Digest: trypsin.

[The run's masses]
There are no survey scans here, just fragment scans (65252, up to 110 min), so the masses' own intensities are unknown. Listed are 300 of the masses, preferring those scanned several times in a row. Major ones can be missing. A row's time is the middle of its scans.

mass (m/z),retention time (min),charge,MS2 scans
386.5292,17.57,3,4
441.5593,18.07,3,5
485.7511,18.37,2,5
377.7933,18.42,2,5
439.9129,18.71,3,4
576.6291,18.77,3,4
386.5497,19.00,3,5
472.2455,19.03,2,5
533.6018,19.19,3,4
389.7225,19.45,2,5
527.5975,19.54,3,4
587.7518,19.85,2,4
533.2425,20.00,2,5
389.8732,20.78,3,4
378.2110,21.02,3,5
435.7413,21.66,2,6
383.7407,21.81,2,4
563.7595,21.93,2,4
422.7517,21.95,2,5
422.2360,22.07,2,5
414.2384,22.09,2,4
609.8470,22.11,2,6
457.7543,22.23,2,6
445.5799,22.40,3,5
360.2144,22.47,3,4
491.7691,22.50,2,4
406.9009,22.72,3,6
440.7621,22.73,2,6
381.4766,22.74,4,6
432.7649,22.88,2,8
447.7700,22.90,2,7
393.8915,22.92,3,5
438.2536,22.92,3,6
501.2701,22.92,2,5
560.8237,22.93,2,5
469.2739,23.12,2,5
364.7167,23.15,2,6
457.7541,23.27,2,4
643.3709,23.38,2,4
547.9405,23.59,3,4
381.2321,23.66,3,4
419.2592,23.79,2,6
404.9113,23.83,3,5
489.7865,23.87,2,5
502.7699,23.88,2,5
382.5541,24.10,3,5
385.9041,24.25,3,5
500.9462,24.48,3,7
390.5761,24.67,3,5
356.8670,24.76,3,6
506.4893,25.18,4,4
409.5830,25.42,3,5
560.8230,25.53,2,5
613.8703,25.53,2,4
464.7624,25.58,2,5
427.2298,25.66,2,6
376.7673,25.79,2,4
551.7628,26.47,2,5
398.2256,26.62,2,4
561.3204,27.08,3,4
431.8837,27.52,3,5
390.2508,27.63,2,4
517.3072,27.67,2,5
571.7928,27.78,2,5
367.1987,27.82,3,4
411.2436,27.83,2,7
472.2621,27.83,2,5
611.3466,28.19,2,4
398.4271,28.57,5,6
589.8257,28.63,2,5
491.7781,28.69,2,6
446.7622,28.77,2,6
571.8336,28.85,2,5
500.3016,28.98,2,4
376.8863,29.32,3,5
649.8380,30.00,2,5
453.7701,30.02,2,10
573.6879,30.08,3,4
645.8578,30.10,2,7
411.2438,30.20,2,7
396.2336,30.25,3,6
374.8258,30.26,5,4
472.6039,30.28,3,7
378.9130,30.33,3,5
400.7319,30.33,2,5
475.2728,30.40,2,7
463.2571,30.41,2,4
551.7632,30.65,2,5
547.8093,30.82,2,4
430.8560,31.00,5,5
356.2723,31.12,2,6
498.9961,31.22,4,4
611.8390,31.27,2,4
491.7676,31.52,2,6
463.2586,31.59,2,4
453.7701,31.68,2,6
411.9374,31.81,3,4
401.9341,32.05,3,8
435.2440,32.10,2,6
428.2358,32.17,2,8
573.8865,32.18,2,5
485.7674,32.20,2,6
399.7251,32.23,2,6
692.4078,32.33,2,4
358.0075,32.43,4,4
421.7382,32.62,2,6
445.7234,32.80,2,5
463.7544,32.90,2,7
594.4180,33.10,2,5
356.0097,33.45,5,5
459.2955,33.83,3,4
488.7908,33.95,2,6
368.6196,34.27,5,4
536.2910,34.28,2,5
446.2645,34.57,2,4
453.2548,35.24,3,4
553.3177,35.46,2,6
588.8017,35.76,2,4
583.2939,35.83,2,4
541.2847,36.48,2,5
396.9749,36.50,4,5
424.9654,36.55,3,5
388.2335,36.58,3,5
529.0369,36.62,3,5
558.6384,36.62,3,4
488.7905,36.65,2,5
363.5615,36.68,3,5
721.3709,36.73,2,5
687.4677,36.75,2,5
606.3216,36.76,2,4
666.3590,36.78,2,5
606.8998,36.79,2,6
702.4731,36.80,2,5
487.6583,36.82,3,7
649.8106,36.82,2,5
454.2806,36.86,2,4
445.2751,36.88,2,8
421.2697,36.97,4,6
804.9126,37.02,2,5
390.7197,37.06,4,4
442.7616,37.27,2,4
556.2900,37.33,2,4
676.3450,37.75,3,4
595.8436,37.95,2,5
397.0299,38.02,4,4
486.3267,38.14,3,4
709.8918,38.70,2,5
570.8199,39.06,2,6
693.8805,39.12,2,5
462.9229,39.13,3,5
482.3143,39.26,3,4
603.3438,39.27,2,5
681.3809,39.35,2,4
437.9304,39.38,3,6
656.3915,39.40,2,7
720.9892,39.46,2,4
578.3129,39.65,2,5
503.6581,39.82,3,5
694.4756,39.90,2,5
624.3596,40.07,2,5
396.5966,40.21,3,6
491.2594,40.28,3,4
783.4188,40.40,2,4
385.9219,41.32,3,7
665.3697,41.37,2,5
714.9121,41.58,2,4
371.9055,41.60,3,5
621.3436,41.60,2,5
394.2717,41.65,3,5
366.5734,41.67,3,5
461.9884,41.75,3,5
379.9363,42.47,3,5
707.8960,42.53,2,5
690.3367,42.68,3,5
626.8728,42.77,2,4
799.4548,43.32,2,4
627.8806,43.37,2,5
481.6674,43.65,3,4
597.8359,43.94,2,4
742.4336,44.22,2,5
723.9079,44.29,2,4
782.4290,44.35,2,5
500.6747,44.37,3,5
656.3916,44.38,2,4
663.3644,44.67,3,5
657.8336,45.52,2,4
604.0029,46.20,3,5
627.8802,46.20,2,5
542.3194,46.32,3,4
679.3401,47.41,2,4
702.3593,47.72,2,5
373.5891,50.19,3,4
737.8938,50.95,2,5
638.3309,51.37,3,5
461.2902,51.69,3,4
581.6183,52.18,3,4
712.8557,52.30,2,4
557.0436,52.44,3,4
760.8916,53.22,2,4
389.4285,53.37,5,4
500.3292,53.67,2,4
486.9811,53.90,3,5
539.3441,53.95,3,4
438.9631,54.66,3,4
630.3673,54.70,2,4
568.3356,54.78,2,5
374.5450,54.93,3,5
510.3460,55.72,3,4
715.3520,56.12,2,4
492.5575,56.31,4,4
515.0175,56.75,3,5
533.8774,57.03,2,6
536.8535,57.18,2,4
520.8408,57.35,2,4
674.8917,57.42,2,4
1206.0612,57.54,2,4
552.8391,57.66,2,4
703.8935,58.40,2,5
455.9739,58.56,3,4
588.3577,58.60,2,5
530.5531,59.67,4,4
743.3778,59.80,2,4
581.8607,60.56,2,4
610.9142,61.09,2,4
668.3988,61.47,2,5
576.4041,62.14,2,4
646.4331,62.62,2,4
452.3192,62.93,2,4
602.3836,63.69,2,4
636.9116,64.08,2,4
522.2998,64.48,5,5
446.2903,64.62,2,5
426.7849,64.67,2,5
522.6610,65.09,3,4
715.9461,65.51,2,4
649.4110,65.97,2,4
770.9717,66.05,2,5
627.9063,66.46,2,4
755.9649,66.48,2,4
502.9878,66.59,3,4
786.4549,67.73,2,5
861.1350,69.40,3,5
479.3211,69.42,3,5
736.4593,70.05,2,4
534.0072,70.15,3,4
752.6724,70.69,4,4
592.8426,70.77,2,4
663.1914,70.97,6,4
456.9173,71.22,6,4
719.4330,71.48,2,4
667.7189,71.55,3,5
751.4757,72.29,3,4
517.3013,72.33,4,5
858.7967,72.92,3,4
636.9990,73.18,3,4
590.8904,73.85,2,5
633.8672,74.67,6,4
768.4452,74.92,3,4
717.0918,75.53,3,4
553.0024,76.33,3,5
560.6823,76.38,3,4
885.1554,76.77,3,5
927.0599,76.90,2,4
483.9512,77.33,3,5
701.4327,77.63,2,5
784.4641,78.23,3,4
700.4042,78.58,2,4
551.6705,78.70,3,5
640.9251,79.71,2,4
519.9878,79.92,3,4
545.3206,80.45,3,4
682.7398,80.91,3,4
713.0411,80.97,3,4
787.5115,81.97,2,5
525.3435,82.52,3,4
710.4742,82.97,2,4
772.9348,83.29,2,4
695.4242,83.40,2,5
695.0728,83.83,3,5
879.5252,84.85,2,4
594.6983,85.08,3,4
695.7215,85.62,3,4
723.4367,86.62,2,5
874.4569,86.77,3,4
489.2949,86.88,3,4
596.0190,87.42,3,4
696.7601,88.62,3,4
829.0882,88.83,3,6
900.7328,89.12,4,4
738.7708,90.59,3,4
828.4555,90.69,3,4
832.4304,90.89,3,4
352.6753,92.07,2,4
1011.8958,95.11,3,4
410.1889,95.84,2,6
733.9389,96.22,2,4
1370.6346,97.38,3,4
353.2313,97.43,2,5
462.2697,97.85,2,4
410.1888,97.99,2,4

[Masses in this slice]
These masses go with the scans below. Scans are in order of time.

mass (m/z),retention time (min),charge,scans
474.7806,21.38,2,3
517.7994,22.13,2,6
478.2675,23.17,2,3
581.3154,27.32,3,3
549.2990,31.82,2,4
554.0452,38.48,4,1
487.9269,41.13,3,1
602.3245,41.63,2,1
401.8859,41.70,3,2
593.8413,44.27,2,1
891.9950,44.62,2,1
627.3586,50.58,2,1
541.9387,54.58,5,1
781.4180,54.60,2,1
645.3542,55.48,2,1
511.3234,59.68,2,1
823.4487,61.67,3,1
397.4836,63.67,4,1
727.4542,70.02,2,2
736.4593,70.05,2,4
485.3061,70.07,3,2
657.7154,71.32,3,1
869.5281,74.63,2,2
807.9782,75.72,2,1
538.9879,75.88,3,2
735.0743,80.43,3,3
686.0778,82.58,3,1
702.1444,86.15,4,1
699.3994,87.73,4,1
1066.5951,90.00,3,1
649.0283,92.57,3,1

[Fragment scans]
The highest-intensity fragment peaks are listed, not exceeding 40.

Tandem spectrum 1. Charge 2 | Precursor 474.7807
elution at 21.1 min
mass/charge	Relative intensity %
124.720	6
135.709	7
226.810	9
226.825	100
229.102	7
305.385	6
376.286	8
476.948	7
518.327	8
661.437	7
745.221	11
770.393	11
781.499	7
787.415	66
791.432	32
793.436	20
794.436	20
Hits: no peptide assigned

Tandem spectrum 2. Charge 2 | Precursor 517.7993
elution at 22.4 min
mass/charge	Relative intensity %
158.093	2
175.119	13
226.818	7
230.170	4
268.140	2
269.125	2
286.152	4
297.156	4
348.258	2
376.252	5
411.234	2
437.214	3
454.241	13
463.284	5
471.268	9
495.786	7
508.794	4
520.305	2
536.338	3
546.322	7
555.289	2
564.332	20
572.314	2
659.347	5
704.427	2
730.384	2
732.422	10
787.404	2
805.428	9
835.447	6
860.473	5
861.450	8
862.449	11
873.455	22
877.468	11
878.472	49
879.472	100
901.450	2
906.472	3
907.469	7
Hits: {"(+304.21)-ASTPAQR": 0.85}
Fragment ions:
  158.093 y1-NH3
  175.119 y1
  286.152 y2-NH3
  297.156 int(PAQ)
  348.258 a1
  376.252 b1
  454.241 y4-NH3
  463.284 b2
  471.268 y4
  508.794 prec-H2O 2+
  536.338 a3
  546.322 b3-H2O
  555.289 y5-NH3
  564.332 b3
  572.314 y5
  659.347 y6
  704.427 a5
  732.422 b5
  860.473 b6

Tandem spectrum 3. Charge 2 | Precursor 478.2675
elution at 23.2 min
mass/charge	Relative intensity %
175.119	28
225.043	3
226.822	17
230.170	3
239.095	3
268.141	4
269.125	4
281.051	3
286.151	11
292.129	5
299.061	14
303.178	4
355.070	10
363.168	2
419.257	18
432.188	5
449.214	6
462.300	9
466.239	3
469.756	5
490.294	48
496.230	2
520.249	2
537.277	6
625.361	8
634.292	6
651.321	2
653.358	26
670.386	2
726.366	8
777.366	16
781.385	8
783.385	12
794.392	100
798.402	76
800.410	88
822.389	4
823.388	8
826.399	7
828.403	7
Hits: no peptide assigned

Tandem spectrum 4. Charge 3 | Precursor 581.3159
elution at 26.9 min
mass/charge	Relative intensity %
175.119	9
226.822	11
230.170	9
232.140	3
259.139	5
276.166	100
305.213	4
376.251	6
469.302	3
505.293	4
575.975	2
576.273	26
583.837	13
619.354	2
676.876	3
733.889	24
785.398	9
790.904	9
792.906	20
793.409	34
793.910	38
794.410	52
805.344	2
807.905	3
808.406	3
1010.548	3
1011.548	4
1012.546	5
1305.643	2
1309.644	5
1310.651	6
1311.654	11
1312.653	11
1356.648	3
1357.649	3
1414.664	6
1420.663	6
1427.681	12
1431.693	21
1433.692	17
Hits: {"(+304.21)-AEK(+304.21)NDANDTR": 0.99}
Fragment ions:
  175.119 y1
  259.139 y2-NH3
  276.166 y2
  305.213 cleaved tag
  376.251 b1
  469.302 b3 2+
  505.293 b2
  576.273 y5
  583.837 b5 2+
  619.354 b6 2+
  733.889 b8 2+
  805.344 y7

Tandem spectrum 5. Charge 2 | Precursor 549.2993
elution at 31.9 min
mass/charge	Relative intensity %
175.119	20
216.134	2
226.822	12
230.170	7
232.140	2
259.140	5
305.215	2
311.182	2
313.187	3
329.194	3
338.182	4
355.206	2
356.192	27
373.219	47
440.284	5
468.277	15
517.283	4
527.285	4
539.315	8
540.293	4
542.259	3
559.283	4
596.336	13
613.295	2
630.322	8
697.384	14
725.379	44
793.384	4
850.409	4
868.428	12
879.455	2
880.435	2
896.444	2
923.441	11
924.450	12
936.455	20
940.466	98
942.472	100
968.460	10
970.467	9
Hits: {"(+304.21)-YAGEPTR": 0.99}
Fragment ions:
  175.119 y1
  259.140 y2-NH3
  305.215 cleaved tag
  355.206 y3-H2O
  356.192 y3-NH3
  373.219 y3
  440.284 a1
  468.277 b1
  539.315 b2
  540.293 prec-H2O 2+
  542.259 y5-NH3
  559.283 y5
  596.336 b3
  613.295 y6-NH3
  630.322 y6
  697.384 a4
  725.379 b4

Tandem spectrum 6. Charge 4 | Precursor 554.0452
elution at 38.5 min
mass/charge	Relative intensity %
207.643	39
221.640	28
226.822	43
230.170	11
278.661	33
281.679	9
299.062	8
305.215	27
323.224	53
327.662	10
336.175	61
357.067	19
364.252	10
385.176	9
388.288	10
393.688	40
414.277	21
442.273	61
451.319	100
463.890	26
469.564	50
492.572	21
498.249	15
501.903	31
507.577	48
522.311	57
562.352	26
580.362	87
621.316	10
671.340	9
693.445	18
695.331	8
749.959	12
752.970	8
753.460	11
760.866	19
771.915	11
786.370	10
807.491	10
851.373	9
Hits: {"(+304.21)-EDVDAIDLDTEIEK(+304.21)": 0.30}
Fragment ions:
  281.679 y2-H2O 2+
  305.215 cleaved tag
  451.319 y1
  562.352 y2-H2O
  580.362 y2
  693.445 y3

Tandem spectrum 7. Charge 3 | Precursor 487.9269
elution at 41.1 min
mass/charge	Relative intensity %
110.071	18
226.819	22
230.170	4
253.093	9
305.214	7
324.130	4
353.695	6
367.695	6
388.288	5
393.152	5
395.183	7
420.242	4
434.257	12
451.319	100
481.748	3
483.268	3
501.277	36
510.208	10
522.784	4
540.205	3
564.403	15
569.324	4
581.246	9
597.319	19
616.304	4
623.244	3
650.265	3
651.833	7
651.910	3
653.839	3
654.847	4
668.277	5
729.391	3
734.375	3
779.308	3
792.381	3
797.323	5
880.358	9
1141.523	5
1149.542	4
Hits: {"AWHDASETIK(+304.21)": 0.99}
Fragment ions:
  110.071 immonium H
  253.093 int(HD)
  305.214 cleaved tag
  324.130 int(HDA)
  395.183 b3
  451.319 y1
  510.208 b4
  564.403 y2
  581.246 b5
  650.265 b6-H2O
  668.277 b6
  779.308 b7-H2O
  797.323 b7
  880.358 b8-H2O

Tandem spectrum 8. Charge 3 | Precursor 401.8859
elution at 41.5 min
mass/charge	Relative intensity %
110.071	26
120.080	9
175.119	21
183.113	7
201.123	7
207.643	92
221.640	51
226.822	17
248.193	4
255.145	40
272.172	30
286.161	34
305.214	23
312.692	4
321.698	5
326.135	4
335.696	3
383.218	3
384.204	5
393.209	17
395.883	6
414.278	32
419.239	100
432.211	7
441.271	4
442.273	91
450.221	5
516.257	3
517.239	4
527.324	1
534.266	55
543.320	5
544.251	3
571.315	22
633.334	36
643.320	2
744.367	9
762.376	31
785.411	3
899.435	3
Hits: {"(+304.21)-HEVDFPR": 0.99}
Fragment ions:
  110.071 immonium H
  120.080 immonium F
  175.119 y1
  221.640 b1 2+
  255.145 y2-NH3
  272.172 y2
  286.161 b2 2+
  305.214 cleaved tag
  335.696 b3 2+
  384.204 b4-H2O 2+
  393.209 b4 2+
  395.883 prec-H2O 3+
  414.278 a1
  419.239 y3
  442.273 b1
  516.257 y4-H2O
  517.239 y4-NH3
  534.266 y4
  543.320 a2
  571.315 b2
  633.334 y5
  744.367 y6-H2O
  762.376 y6
  785.411 b4

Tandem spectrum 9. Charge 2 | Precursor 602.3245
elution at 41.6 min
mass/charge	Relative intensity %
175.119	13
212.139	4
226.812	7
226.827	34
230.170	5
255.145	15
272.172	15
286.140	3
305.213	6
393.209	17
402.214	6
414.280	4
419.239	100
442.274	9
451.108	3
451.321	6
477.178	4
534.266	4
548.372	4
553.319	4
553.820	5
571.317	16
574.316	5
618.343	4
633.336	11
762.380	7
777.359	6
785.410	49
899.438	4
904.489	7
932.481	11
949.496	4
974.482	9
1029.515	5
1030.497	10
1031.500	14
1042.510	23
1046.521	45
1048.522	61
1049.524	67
Same neutral mass as scan 8, at another charge and at about the same time. Shared peaks include that scan's b4, b4 2+, y1, y2, y3, y4, y5 and y6.
Hits: {"(+304.21)-HEVDFPR": 0.99}
Fragment ions:
  175.119 y1
  255.145 y2-NH3
  272.172 y2
  305.213 cleaved tag
  393.209 b4 2+
  402.214 y3-NH3
  414.280 a1
  419.239 y3
  442.274 b1
  534.266 y4
  571.317 b2
  633.336 y5
  762.380 y6
  785.410 b4
  904.489 a5
  932.481 b5

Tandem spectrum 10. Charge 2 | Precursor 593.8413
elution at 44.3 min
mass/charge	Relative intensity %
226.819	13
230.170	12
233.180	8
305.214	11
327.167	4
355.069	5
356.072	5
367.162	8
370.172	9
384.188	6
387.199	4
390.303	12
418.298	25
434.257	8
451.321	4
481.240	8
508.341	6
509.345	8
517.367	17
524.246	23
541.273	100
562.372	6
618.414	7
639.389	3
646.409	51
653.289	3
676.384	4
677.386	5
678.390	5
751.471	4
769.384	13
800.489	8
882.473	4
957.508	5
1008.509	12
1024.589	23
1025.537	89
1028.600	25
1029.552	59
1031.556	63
Hits: {"(+304.21)-IVEPGPDR": 0.95}
Fragment ions:
  305.214 cleaved tag
  367.162 int(PGPD)
  370.172 y3-NH3
  387.199 y3
  390.303 a1
  418.298 b1
  517.367 b2
  524.246 y5-NH3
  541.273 y5
  618.414 a3
  646.409 b3
  653.289 y6-NH3
  769.384 y7
  800.489 b5

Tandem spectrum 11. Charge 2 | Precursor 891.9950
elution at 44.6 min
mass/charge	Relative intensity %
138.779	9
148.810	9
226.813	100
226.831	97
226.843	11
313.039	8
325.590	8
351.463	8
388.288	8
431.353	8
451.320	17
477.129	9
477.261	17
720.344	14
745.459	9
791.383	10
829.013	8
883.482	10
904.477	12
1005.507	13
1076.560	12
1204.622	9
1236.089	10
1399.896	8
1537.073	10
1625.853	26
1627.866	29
Hits: {"(+304.21)-GDENALTAQQK(+304.21)": 0.99}
Fragment ions:
  451.320 y1
  477.261 b2
  720.344 b4
  791.383 b5
  883.482 prec-NH3 2+
  904.477 b6
  1005.507 b7
  1076.560 b8
  1204.622 b9

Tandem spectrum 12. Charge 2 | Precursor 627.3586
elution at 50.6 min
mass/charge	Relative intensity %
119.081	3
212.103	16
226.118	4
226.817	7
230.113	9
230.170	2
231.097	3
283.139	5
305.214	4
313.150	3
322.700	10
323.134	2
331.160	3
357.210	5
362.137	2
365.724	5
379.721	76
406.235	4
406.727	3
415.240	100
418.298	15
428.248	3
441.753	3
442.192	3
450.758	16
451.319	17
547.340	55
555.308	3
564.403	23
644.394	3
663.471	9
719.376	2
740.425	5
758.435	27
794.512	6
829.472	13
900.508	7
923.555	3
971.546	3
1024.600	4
Hits: {"TQTEMVLK(+304.21)": 0.99}
Fragment ions:
  212.103 b2-H2O
  230.113 b2
  305.214 cleaved tag
  313.150 b3-H2O
  331.160 b3
  442.192 b4-H2O
  451.319 y1
  564.403 y2
  663.471 y3
  794.512 y4
  923.555 y5
  1024.600 y6

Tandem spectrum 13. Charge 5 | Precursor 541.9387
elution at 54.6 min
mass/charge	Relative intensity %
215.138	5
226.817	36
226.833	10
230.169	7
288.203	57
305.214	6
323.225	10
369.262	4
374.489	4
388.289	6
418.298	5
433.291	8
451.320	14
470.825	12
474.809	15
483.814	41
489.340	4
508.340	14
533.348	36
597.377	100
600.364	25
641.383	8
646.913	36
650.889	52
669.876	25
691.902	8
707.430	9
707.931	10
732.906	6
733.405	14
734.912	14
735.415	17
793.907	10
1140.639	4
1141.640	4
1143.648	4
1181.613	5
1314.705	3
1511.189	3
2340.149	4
Hits: {"(+304.21)-K(+304.21)GATVQVITGSDK(+304.21)GK(+304.21)": 0.99}
Fragment ions:
  215.138 int(IT)
  305.214 cleaved tag
  369.262 b1 2+
  433.291 b3 2+
  451.320 y1
  470.825 y3 2+
  474.809 b4-H2O 2+
  483.814 b4 2+
  508.340 y2
  533.348 b5 2+
  597.377 b6 2+
  600.364 y6 2+
  646.913 b7 2+
  650.889 y7 2+
  707.430 y8 2+
  707.931 y8 2+ isotope

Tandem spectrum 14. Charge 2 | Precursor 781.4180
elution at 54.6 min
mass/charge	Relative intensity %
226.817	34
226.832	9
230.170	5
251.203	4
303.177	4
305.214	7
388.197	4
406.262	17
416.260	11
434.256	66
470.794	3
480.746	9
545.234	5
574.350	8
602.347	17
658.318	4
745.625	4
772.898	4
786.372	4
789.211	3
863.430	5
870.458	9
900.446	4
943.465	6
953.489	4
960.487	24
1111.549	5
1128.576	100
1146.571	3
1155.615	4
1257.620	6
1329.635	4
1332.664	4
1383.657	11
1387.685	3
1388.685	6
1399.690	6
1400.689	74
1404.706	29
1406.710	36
Hits: {"(+304.21)-EPAPGGGFELQR": 0.99}
Fragment ions:
  303.177 y2
  305.214 cleaved tag
  406.262 a1
  416.260 y3
  434.256 b1
  480.746 y9 2+
  545.234 int(PGGGFE)
  574.350 a3
  602.347 b3
  772.898 prec-NH3 2+
  863.430 y8
  870.458 b7
  943.465 y9-NH3
  960.487 y9
  1111.549 y11-NH3
  1128.576 y11
  1146.571 b9

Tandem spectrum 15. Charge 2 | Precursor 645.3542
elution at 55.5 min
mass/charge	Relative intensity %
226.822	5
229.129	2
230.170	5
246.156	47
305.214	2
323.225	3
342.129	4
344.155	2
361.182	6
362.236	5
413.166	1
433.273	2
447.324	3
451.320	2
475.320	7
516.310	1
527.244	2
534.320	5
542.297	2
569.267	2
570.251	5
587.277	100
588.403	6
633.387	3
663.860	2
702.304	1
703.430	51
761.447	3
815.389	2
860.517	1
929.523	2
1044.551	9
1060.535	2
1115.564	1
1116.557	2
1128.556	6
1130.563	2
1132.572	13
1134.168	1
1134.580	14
Hits: {"(+304.21)-GILDPEDAR": 0.99}
Fragment ions:
  229.129 y2-NH3
  246.156 y2
  305.214 cleaved tag
  342.129 int(DPE)
  344.155 y3-NH3
  361.182 y3
  362.236 b1
  413.166 int(PEDA)
  447.324 a2
  475.320 b2
  569.267 y5-H2O
  570.251 y5-NH3
  587.277 y5
  588.403 b3
  702.304 y6
  703.430 b4
  815.389 y7
  929.523 b6
  1044.551 b7

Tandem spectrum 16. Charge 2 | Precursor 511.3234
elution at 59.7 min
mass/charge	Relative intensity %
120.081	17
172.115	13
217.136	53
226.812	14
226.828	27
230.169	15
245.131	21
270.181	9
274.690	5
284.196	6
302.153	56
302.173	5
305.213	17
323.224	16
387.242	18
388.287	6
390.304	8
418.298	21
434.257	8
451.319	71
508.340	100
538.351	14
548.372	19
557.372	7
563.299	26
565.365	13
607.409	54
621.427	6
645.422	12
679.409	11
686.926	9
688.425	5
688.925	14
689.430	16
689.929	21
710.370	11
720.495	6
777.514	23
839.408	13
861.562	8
Hits: {"MIGLVGK(+304.21)": 0.98}
Fragment ions:
  217.136 a2
  245.131 b2
  270.181 int(GLV)
  284.196 int(IGL)
  302.153 b3
  305.213 cleaved tag
  451.319 y1
  508.340 y2
  607.409 y3
  720.495 y4
  777.514 y5

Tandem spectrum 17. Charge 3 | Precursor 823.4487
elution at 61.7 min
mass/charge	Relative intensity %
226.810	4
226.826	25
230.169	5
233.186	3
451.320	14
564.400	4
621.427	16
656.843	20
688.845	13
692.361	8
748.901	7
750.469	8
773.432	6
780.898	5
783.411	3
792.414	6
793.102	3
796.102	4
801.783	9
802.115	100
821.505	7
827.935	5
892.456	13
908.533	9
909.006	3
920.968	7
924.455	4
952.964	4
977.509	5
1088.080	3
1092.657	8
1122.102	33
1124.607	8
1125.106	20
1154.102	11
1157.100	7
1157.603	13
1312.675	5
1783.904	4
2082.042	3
Hits: {"(+304.21)-M(+15.99)AERPEVQDALSAEGLK(+304.21)": 0.99}
Fragment ions:
  451.320 y1
  564.400 y2
  621.427 y3
  688.845 b9 2+
  750.469 y4
  773.432 y12-H2O 2+
  780.898 b11 2+
  802.115 prec-CH4SO 3+
  821.505 y5
  908.533 y6
  909.006 y14 2+
  924.455 b14 2+
  952.964 b15 2+
  1092.657 y8
  1312.675 b9-CH4SO
  1783.904 b14-CH4SO

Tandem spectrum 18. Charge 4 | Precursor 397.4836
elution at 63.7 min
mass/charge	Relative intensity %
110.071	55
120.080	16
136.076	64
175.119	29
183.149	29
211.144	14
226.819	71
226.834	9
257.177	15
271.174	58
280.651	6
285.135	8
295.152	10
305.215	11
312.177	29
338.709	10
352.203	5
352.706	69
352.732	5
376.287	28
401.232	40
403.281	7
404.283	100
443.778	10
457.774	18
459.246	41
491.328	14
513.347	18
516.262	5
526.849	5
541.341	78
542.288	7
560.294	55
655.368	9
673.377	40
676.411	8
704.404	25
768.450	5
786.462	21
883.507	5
Hits: {"(+304.21)-VHYPLLTFHR": 0.99}
Fragment ions:
  110.071 immonium H
  120.080 immonium F
  136.076 immonium Y
  175.119 y1
  183.149 int(PL-CO)
  211.144 int(PL)
  271.174 b2 2+
  280.651 y4 2+
  285.135 int(FH)
  295.152 y2-NH3
  305.215 cleaved tag
  312.177 y2
  352.706 b3 2+
  376.287 a1
  401.232 b4 2+
  404.283 b1
  457.774 b5 2+
  459.246 y3
  513.347 a2
  541.341 b2
  542.288 y4-H2O
  560.294 y4
  655.368 y5-H2O
  673.377 y5
  676.411 a3
  704.404 b3
  768.450 y6-H2O
  786.462 y6
  883.507 y7

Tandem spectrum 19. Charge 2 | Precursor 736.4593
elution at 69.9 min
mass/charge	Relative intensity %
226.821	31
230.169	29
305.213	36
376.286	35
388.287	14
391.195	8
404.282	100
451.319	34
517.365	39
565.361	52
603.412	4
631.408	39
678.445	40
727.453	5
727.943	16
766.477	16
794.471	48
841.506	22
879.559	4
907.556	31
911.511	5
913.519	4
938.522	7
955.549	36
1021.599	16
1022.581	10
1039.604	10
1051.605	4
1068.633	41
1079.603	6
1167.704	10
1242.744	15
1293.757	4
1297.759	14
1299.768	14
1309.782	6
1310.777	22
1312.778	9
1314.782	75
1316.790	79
Hits: {"(+304.21)-VINYLNK(+304.21)": 0.99}
Fragment ions:
  305.213 cleaved tag
  376.286 a1
  391.195 int(INY)
  404.282 b1
  451.319 y1
  517.365 b2
  565.361 y2
  603.412 a3
  631.408 b3
  678.445 y3
  727.453 prec-H2O 2+
  727.943 prec-NH3 2+
  766.477 a4
  794.471 b4
  841.506 y4
  879.559 a5
  907.556 b5
  938.522 y5-NH3
  955.549 y5
  1021.599 b6
  1051.605 y6-NH3
  1068.633 y6

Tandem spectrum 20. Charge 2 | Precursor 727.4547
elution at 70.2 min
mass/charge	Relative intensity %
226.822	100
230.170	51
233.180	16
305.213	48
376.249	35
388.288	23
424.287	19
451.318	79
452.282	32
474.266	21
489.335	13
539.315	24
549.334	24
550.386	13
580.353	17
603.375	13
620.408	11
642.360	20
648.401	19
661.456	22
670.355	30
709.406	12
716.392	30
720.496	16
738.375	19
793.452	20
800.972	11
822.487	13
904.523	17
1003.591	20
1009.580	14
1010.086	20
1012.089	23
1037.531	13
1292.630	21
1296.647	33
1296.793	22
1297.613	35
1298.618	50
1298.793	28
Hits: {"(+304.21)-AINMGLVK(+304.21)": 0.99}
Fragment ions:
  305.213 cleaved tag
  376.249 b1
  451.318 y1
  489.335 b2
  550.386 y2
  603.375 b3
  720.496 y4
  904.523 b6
  1003.591 b7

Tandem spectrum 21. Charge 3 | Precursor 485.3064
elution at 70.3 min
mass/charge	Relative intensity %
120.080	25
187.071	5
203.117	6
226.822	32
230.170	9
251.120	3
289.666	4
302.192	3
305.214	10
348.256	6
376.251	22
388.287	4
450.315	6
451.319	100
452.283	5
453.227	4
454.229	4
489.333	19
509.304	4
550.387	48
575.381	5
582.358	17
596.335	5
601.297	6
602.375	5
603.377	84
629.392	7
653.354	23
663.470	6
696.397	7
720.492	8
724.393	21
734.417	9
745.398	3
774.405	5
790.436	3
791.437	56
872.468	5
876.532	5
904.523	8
The same neutral mass as scan 20, in a different charge state and at about the same time. Shared peaks include that scan's b1, b2, b3, b6, y1, y2 and y4.
Hits: {"(+304.21)-AINMGLVK(+304.21)": 0.99}
Fragment ions:
  305.214 cleaved tag
  348.256 a1
  376.251 b1
  451.319 y1
  489.333 b2
  550.387 y2
  575.381 a3
  603.377 b3
  663.470 y3
  720.492 y4
  734.417 b4
  774.405 b5-NH3
  791.437 b5
  876.532 a6
  904.523 b6

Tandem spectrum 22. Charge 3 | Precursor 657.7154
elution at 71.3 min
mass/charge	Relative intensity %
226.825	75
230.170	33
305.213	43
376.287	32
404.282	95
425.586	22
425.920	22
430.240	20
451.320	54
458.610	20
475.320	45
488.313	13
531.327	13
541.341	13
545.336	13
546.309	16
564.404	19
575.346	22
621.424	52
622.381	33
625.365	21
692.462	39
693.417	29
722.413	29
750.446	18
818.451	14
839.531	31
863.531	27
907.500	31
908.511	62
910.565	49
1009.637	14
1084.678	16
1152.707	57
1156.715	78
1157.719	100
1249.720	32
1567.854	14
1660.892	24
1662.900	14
Hits: {"(+304.21)-VGNFPFSPVK(+304.21)DR": 0.90}
Fragment ions:
  305.213 cleaved tag
  376.287 a1
  404.282 b1
  575.346 b3
  625.365 y8 2+
  722.413 b4
  1249.720 y8
  1567.854 y11
Likely co-fragmented peptide: (+304.21)-VAFAGLK(+304.21) (2+, m/z 657.42): y1 451.320, b2 475.320, y2 564.404, y3 621.424, y4 692.462, b5 750.446, y5 839.531, b6 863.531, y6 910.565

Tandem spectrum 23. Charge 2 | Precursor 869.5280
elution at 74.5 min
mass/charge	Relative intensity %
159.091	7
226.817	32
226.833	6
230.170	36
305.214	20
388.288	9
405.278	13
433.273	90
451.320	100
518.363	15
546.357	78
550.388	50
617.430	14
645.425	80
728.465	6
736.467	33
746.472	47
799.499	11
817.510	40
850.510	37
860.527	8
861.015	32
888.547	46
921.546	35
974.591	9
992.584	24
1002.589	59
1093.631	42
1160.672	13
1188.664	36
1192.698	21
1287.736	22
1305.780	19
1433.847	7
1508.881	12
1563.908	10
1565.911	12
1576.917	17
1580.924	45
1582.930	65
Hits: {"(+304.21)-QLVTAANWVK(+304.21)": 0.99}
Fragment ions:
  159.091 immonium W
  305.214 cleaved tag
  405.278 a1
  433.273 b1
  451.320 y1
  518.363 a2
  546.357 b2
  550.388 y2
  617.430 a3
  645.425 b3
  728.465 b4-H2O
  736.467 y3
  746.472 b4
  799.499 b5-H2O
  817.510 b5
  850.510 y4
  860.527 prec-H2O 2+
  861.015 prec-NH3 2+
  888.547 b6
  921.546 y5
  974.591 a7
  992.584 y6
  1002.589 b7
  1093.631 y7
  1160.672 a8
  1188.664 b8
  1192.698 y8
  1287.736 b9
  1305.780 y9

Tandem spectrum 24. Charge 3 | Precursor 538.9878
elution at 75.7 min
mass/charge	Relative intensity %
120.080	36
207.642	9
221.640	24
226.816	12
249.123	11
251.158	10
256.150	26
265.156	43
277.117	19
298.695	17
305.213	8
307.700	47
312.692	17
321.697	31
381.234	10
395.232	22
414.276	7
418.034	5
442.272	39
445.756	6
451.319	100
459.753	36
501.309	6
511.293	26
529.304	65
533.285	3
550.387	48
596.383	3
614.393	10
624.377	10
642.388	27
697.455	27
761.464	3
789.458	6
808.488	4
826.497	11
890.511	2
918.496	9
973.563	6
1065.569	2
Hits: {"(+304.21)-HSIFEFVK(+304.21)": 0.99}
Fragment ions:
  120.080 immonium F
  221.640 b1 2+
  249.123 int(FE-CO)
  256.150 b2-H2O 2+
  265.156 b2 2+
  277.117 int(FE)
  305.213 cleaved tag
  312.692 b3-H2O 2+
  321.697 b3 2+
  395.232 b4 2+
  414.276 a1
  442.272 b1
  451.319 y1
  459.753 b5 2+
  501.309 a2
  511.293 b2-H2O
  529.304 b2
  533.285 b6 2+
  550.387 y2
  614.393 a3
  624.377 b3-H2O
  642.388 b3
  697.455 y3
  761.464 a4
  789.458 b4
  808.488 y4-H2O
  826.497 y4
  918.496 b5
  973.563 y5
  1065.569 b6

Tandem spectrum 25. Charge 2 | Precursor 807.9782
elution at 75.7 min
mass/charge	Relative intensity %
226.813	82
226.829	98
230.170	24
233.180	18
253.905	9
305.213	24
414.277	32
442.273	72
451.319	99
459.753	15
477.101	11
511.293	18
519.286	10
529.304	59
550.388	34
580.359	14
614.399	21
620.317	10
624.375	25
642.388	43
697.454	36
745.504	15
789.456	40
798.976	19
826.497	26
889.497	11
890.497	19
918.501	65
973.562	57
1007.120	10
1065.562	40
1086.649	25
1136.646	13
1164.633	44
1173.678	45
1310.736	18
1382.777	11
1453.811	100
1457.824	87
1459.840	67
Same neutral mass as scan 24, at another charge and at about the same time. Recurring here: that scan's b5, b5 2+, b6, y1, y2, y3, y4 and y5.
Hits: {"(+304.21)-HSIFEFVK(+304.21)": 0.99}
Fragment ions:
  305.213 cleaved tag
  414.277 a1
  442.273 b1
  451.319 y1
  459.753 b5 2+
  511.293 b2-H2O
  529.304 b2
  550.388 y2
  614.399 a3
  624.375 b3-H2O
  642.388 b3
  697.454 y3
  789.456 b4
  798.976 prec-H2O 2+
  826.497 y4
  918.501 b5
  973.562 y5
  1065.562 b6
  1086.649 y6
  1136.646 a7
  1164.633 b7
  1173.678 y7

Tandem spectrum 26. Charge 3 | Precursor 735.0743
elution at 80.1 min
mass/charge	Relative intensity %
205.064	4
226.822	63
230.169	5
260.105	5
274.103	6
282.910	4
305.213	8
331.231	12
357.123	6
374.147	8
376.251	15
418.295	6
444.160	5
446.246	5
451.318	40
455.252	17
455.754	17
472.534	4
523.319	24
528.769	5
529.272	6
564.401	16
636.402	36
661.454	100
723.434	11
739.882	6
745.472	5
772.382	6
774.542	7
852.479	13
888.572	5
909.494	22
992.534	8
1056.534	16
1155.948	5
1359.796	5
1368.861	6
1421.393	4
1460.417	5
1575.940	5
Hits: {"(+304.21)-AFISEGM(+15.99)MQNLPLK(+304.21)": 0.99}
Fragment ions:
  205.064 int(GM(+15.99))
  260.105 int(MQ)
  274.103 int(SEG)
  305.213 cleaved tag
  331.231 y3 2+
  374.147 int(MQN)
  376.251 b1
  451.318 y1
  523.319 b2
  564.401 y2
  636.402 b3
  661.454 y3
  723.434 b4
  774.542 y4
  852.479 b5
  888.572 y5
  909.494 b6
  992.534 b7-CH4SO
  1056.534 b7

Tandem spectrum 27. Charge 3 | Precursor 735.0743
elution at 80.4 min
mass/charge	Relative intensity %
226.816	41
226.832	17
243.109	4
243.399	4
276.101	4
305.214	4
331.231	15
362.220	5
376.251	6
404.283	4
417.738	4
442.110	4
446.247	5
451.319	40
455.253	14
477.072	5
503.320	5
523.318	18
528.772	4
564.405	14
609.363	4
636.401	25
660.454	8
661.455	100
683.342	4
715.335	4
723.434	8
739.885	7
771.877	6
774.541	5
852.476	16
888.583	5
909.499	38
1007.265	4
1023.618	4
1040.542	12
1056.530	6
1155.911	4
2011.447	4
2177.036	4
Same precursor as scan 26 and at about the same time. Shared peaks include that scan's b6, b7, y1, y2, y3, y3 2+, y4 and y5.
Hits: {"(+304.21)-AFISEGM(+15.99)MQNLPLK(+304.21)": 0.90, "(+304.21)-AFISEGMM(+15.99)QNLPLK(+304.21)": 0.10}
Same sequence; the site is what is uncertain.
Fragment ions under the best match:
  243.109 int(QN)
  305.214 cleaved tag
  331.231 y3 2+
  376.251 b1
  451.319 y1
  523.318 b2
  564.405 y2
  636.401 b3
  661.455 y3
  723.434 b4
  774.541 y4
  852.476 b5
  888.583 y5
  909.499 b6
  1056.530 b7

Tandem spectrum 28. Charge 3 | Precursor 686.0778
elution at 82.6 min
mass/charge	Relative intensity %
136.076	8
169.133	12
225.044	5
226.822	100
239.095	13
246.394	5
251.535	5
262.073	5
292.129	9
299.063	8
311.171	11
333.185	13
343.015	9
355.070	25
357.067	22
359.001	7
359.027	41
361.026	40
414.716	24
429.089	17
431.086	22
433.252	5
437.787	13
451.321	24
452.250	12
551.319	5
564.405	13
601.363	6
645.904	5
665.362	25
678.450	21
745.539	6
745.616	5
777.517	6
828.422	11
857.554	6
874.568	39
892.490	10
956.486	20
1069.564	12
Hits: {"(+304.21)-M(+15.99)VNYQLIPVNLK(+304.21)": 0.99}
Fragment ions:
  136.076 immonium Y
  311.171 int(PVN)
  437.787 y5 2+
  451.321 y1
  452.250 b1
  551.319 b2
  564.405 y2
  601.363 b3-CH4SO
  665.362 b3
  678.450 y3
  777.517 y4
  828.422 b4
  874.568 y5
  892.490 b5-CH4SO
  956.486 b5
  1069.564 b6

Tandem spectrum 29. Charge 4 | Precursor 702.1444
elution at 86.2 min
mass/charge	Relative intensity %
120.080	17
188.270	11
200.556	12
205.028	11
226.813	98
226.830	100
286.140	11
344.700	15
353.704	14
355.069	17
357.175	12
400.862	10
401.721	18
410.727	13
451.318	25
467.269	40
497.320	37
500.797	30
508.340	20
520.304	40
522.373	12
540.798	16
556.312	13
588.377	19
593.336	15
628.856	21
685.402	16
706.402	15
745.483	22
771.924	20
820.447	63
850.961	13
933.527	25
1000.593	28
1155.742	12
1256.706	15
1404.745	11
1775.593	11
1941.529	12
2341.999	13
Hits: {"(+304.21)-TNVSNIFAIGDIAGQPMLAHK(+304.21)": 0.99}
Fragment ions:
  120.080 immonium F
  286.140 int(IGD)
  357.175 int(AIGD)
  451.318 y1
  500.797 y6 2+
  520.304 b2
  556.312 y7-NH3 2+
  588.377 y2
  593.336 y8 2+
  628.856 y9 2+
  685.402 y10 2+
  706.402 b4
  820.447 b5
  933.527 b6
  1000.593 y6
  1256.706 y9

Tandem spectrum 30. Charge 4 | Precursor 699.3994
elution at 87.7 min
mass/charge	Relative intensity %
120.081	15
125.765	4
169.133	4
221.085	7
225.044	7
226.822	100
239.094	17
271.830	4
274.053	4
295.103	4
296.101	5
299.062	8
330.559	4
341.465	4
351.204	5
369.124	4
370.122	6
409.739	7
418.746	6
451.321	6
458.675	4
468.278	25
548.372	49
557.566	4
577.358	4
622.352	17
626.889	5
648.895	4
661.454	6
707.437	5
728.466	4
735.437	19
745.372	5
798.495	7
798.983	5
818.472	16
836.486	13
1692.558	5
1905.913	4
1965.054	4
Hits: {"(+304.21)-YPGLTFESPVFVNGAIHLPK(+304.21)": 0.99}
Fragment ions:
  120.081 immonium F
  451.321 y1
  468.278 b1
  548.372 y2
  577.358 y8 2+
  622.352 b3
  626.889 y9 2+
  661.454 y3
  707.437 a4
  735.437 b4
  818.472 b5-H2O
  836.486 b5

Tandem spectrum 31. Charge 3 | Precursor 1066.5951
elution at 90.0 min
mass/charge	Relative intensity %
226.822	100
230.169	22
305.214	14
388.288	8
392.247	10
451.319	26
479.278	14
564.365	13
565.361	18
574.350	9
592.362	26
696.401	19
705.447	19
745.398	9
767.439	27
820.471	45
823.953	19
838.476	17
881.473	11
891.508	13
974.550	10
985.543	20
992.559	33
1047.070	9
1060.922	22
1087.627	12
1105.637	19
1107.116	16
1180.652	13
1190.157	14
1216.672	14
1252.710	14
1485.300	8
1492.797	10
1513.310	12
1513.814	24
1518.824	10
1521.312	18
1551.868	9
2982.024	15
Hits: {"(+304.21)-SSILDATIFLADK(+304.21)NDFAAMNK(+304.21)": 0.99}
Fragment ions:
  305.214 cleaved tag
  392.247 b1
  451.319 y1
  479.278 b2
  564.365 a3
  565.361 y2
  574.350 b3-H2O
  592.362 b3
  696.401 y3
  705.447 b4
  767.439 y4
  820.471 b5
  823.953 y9 2+
  838.476 y5
  881.473 y10 2+
  891.508 b6
  974.550 b7-H2O
  985.543 y6
  992.559 b7
  1047.070 y13 2+
  1060.922 prec-NH3 3+
  1087.627 b8-H2O
  1105.637 b8
  1107.116 b15 2+
  1180.652 b16 2+
  1252.710 b9
  1551.868 b12

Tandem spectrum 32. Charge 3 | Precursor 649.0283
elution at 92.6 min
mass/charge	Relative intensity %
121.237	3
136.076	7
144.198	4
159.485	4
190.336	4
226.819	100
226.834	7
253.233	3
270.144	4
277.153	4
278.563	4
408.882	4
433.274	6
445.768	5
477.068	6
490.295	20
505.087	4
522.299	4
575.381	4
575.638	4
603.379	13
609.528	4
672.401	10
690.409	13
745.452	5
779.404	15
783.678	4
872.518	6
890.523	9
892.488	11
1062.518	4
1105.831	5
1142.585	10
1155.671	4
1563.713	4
Hits: {"(+304.21)-QGISLSYLEQLFSR": 0.99}
Fragment ions:
  136.076 immonium Y
  277.153 int(YL)
  433.274 b1
  490.295 b2
  522.299 y4
  575.381 a3
  603.379 b3
  672.401 b4-H2O
  690.409 b4
  779.404 y6
  872.518 b6-H2O
  890.523 b6
  892.488 y7
  1142.585 y9

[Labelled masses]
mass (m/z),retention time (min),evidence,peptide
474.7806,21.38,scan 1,unknown
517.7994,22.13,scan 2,(+304.21)-ASTPAQR
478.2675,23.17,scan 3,unknown
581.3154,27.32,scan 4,(+304.21)-AEK(+304.21)NDANDTR
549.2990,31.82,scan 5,(+304.21)-YAGEPTR
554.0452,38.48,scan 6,(+304.21)-EDVDAIDLDTEIEK(+304.21) (only a guess)
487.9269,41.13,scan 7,AWHDASETIK(+304.21)
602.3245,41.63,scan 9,(+304.21)-HEVDFPR
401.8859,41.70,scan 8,(+304.21)-HEVDFPR
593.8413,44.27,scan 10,(+304.21)-IVEPGPDR
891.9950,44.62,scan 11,(+304.21)-GDENALTAQQK(+304.21)
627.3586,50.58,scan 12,TQTEMVLK(+304.21)
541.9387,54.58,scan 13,(+304.21)-K(+304.21)GATVQVITGSDK(+304.21)GK(+304.21)
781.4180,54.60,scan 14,(+304.21)-EPAPGGGFELQR
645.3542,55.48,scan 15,(+304.21)-GILDPEDAR
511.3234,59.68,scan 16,MIGLVGK(+304.21)
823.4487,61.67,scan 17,(+304.21)-M(+15.99)AERPEVQDALSAEGLK(+304.21)
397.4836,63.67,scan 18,(+304.21)-VHYPLLTFHR
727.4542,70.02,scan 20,(+304.21)-AINMGLVK(+304.21)
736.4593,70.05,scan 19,(+304.21)-VINYLNK(+304.21)
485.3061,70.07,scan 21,(+304.21)-AINMGLVK(+304.21)
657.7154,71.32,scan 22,(+304.21)-VGNFPFSPVK(+304.21)DR
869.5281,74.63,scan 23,(+304.21)-QLVTAANWVK(+304.21)
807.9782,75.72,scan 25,(+304.21)-HSIFEFVK(+304.21)
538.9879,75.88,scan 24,(+304.21)-HSIFEFVK(+304.21)
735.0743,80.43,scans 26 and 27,(+304.21)-AFISEGM(+15.99)MQNLPLK(+304.21)
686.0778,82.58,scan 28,(+304.21)-M(+15.99)VNYQLIPVNLK(+304.21)
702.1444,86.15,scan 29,(+304.21)-TNVSNIFAIGDIAGQPMLAHK(+304.21)
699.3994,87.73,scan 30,(+304.21)-YPGLTFESPVFVNGAIHLPK(+304.21)
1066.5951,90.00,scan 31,(+304.21)-SSILDATIFLADK(+304.21)NDFAAMNK(+304.21)
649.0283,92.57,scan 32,(+304.21)-QGISLSYLEQLFSR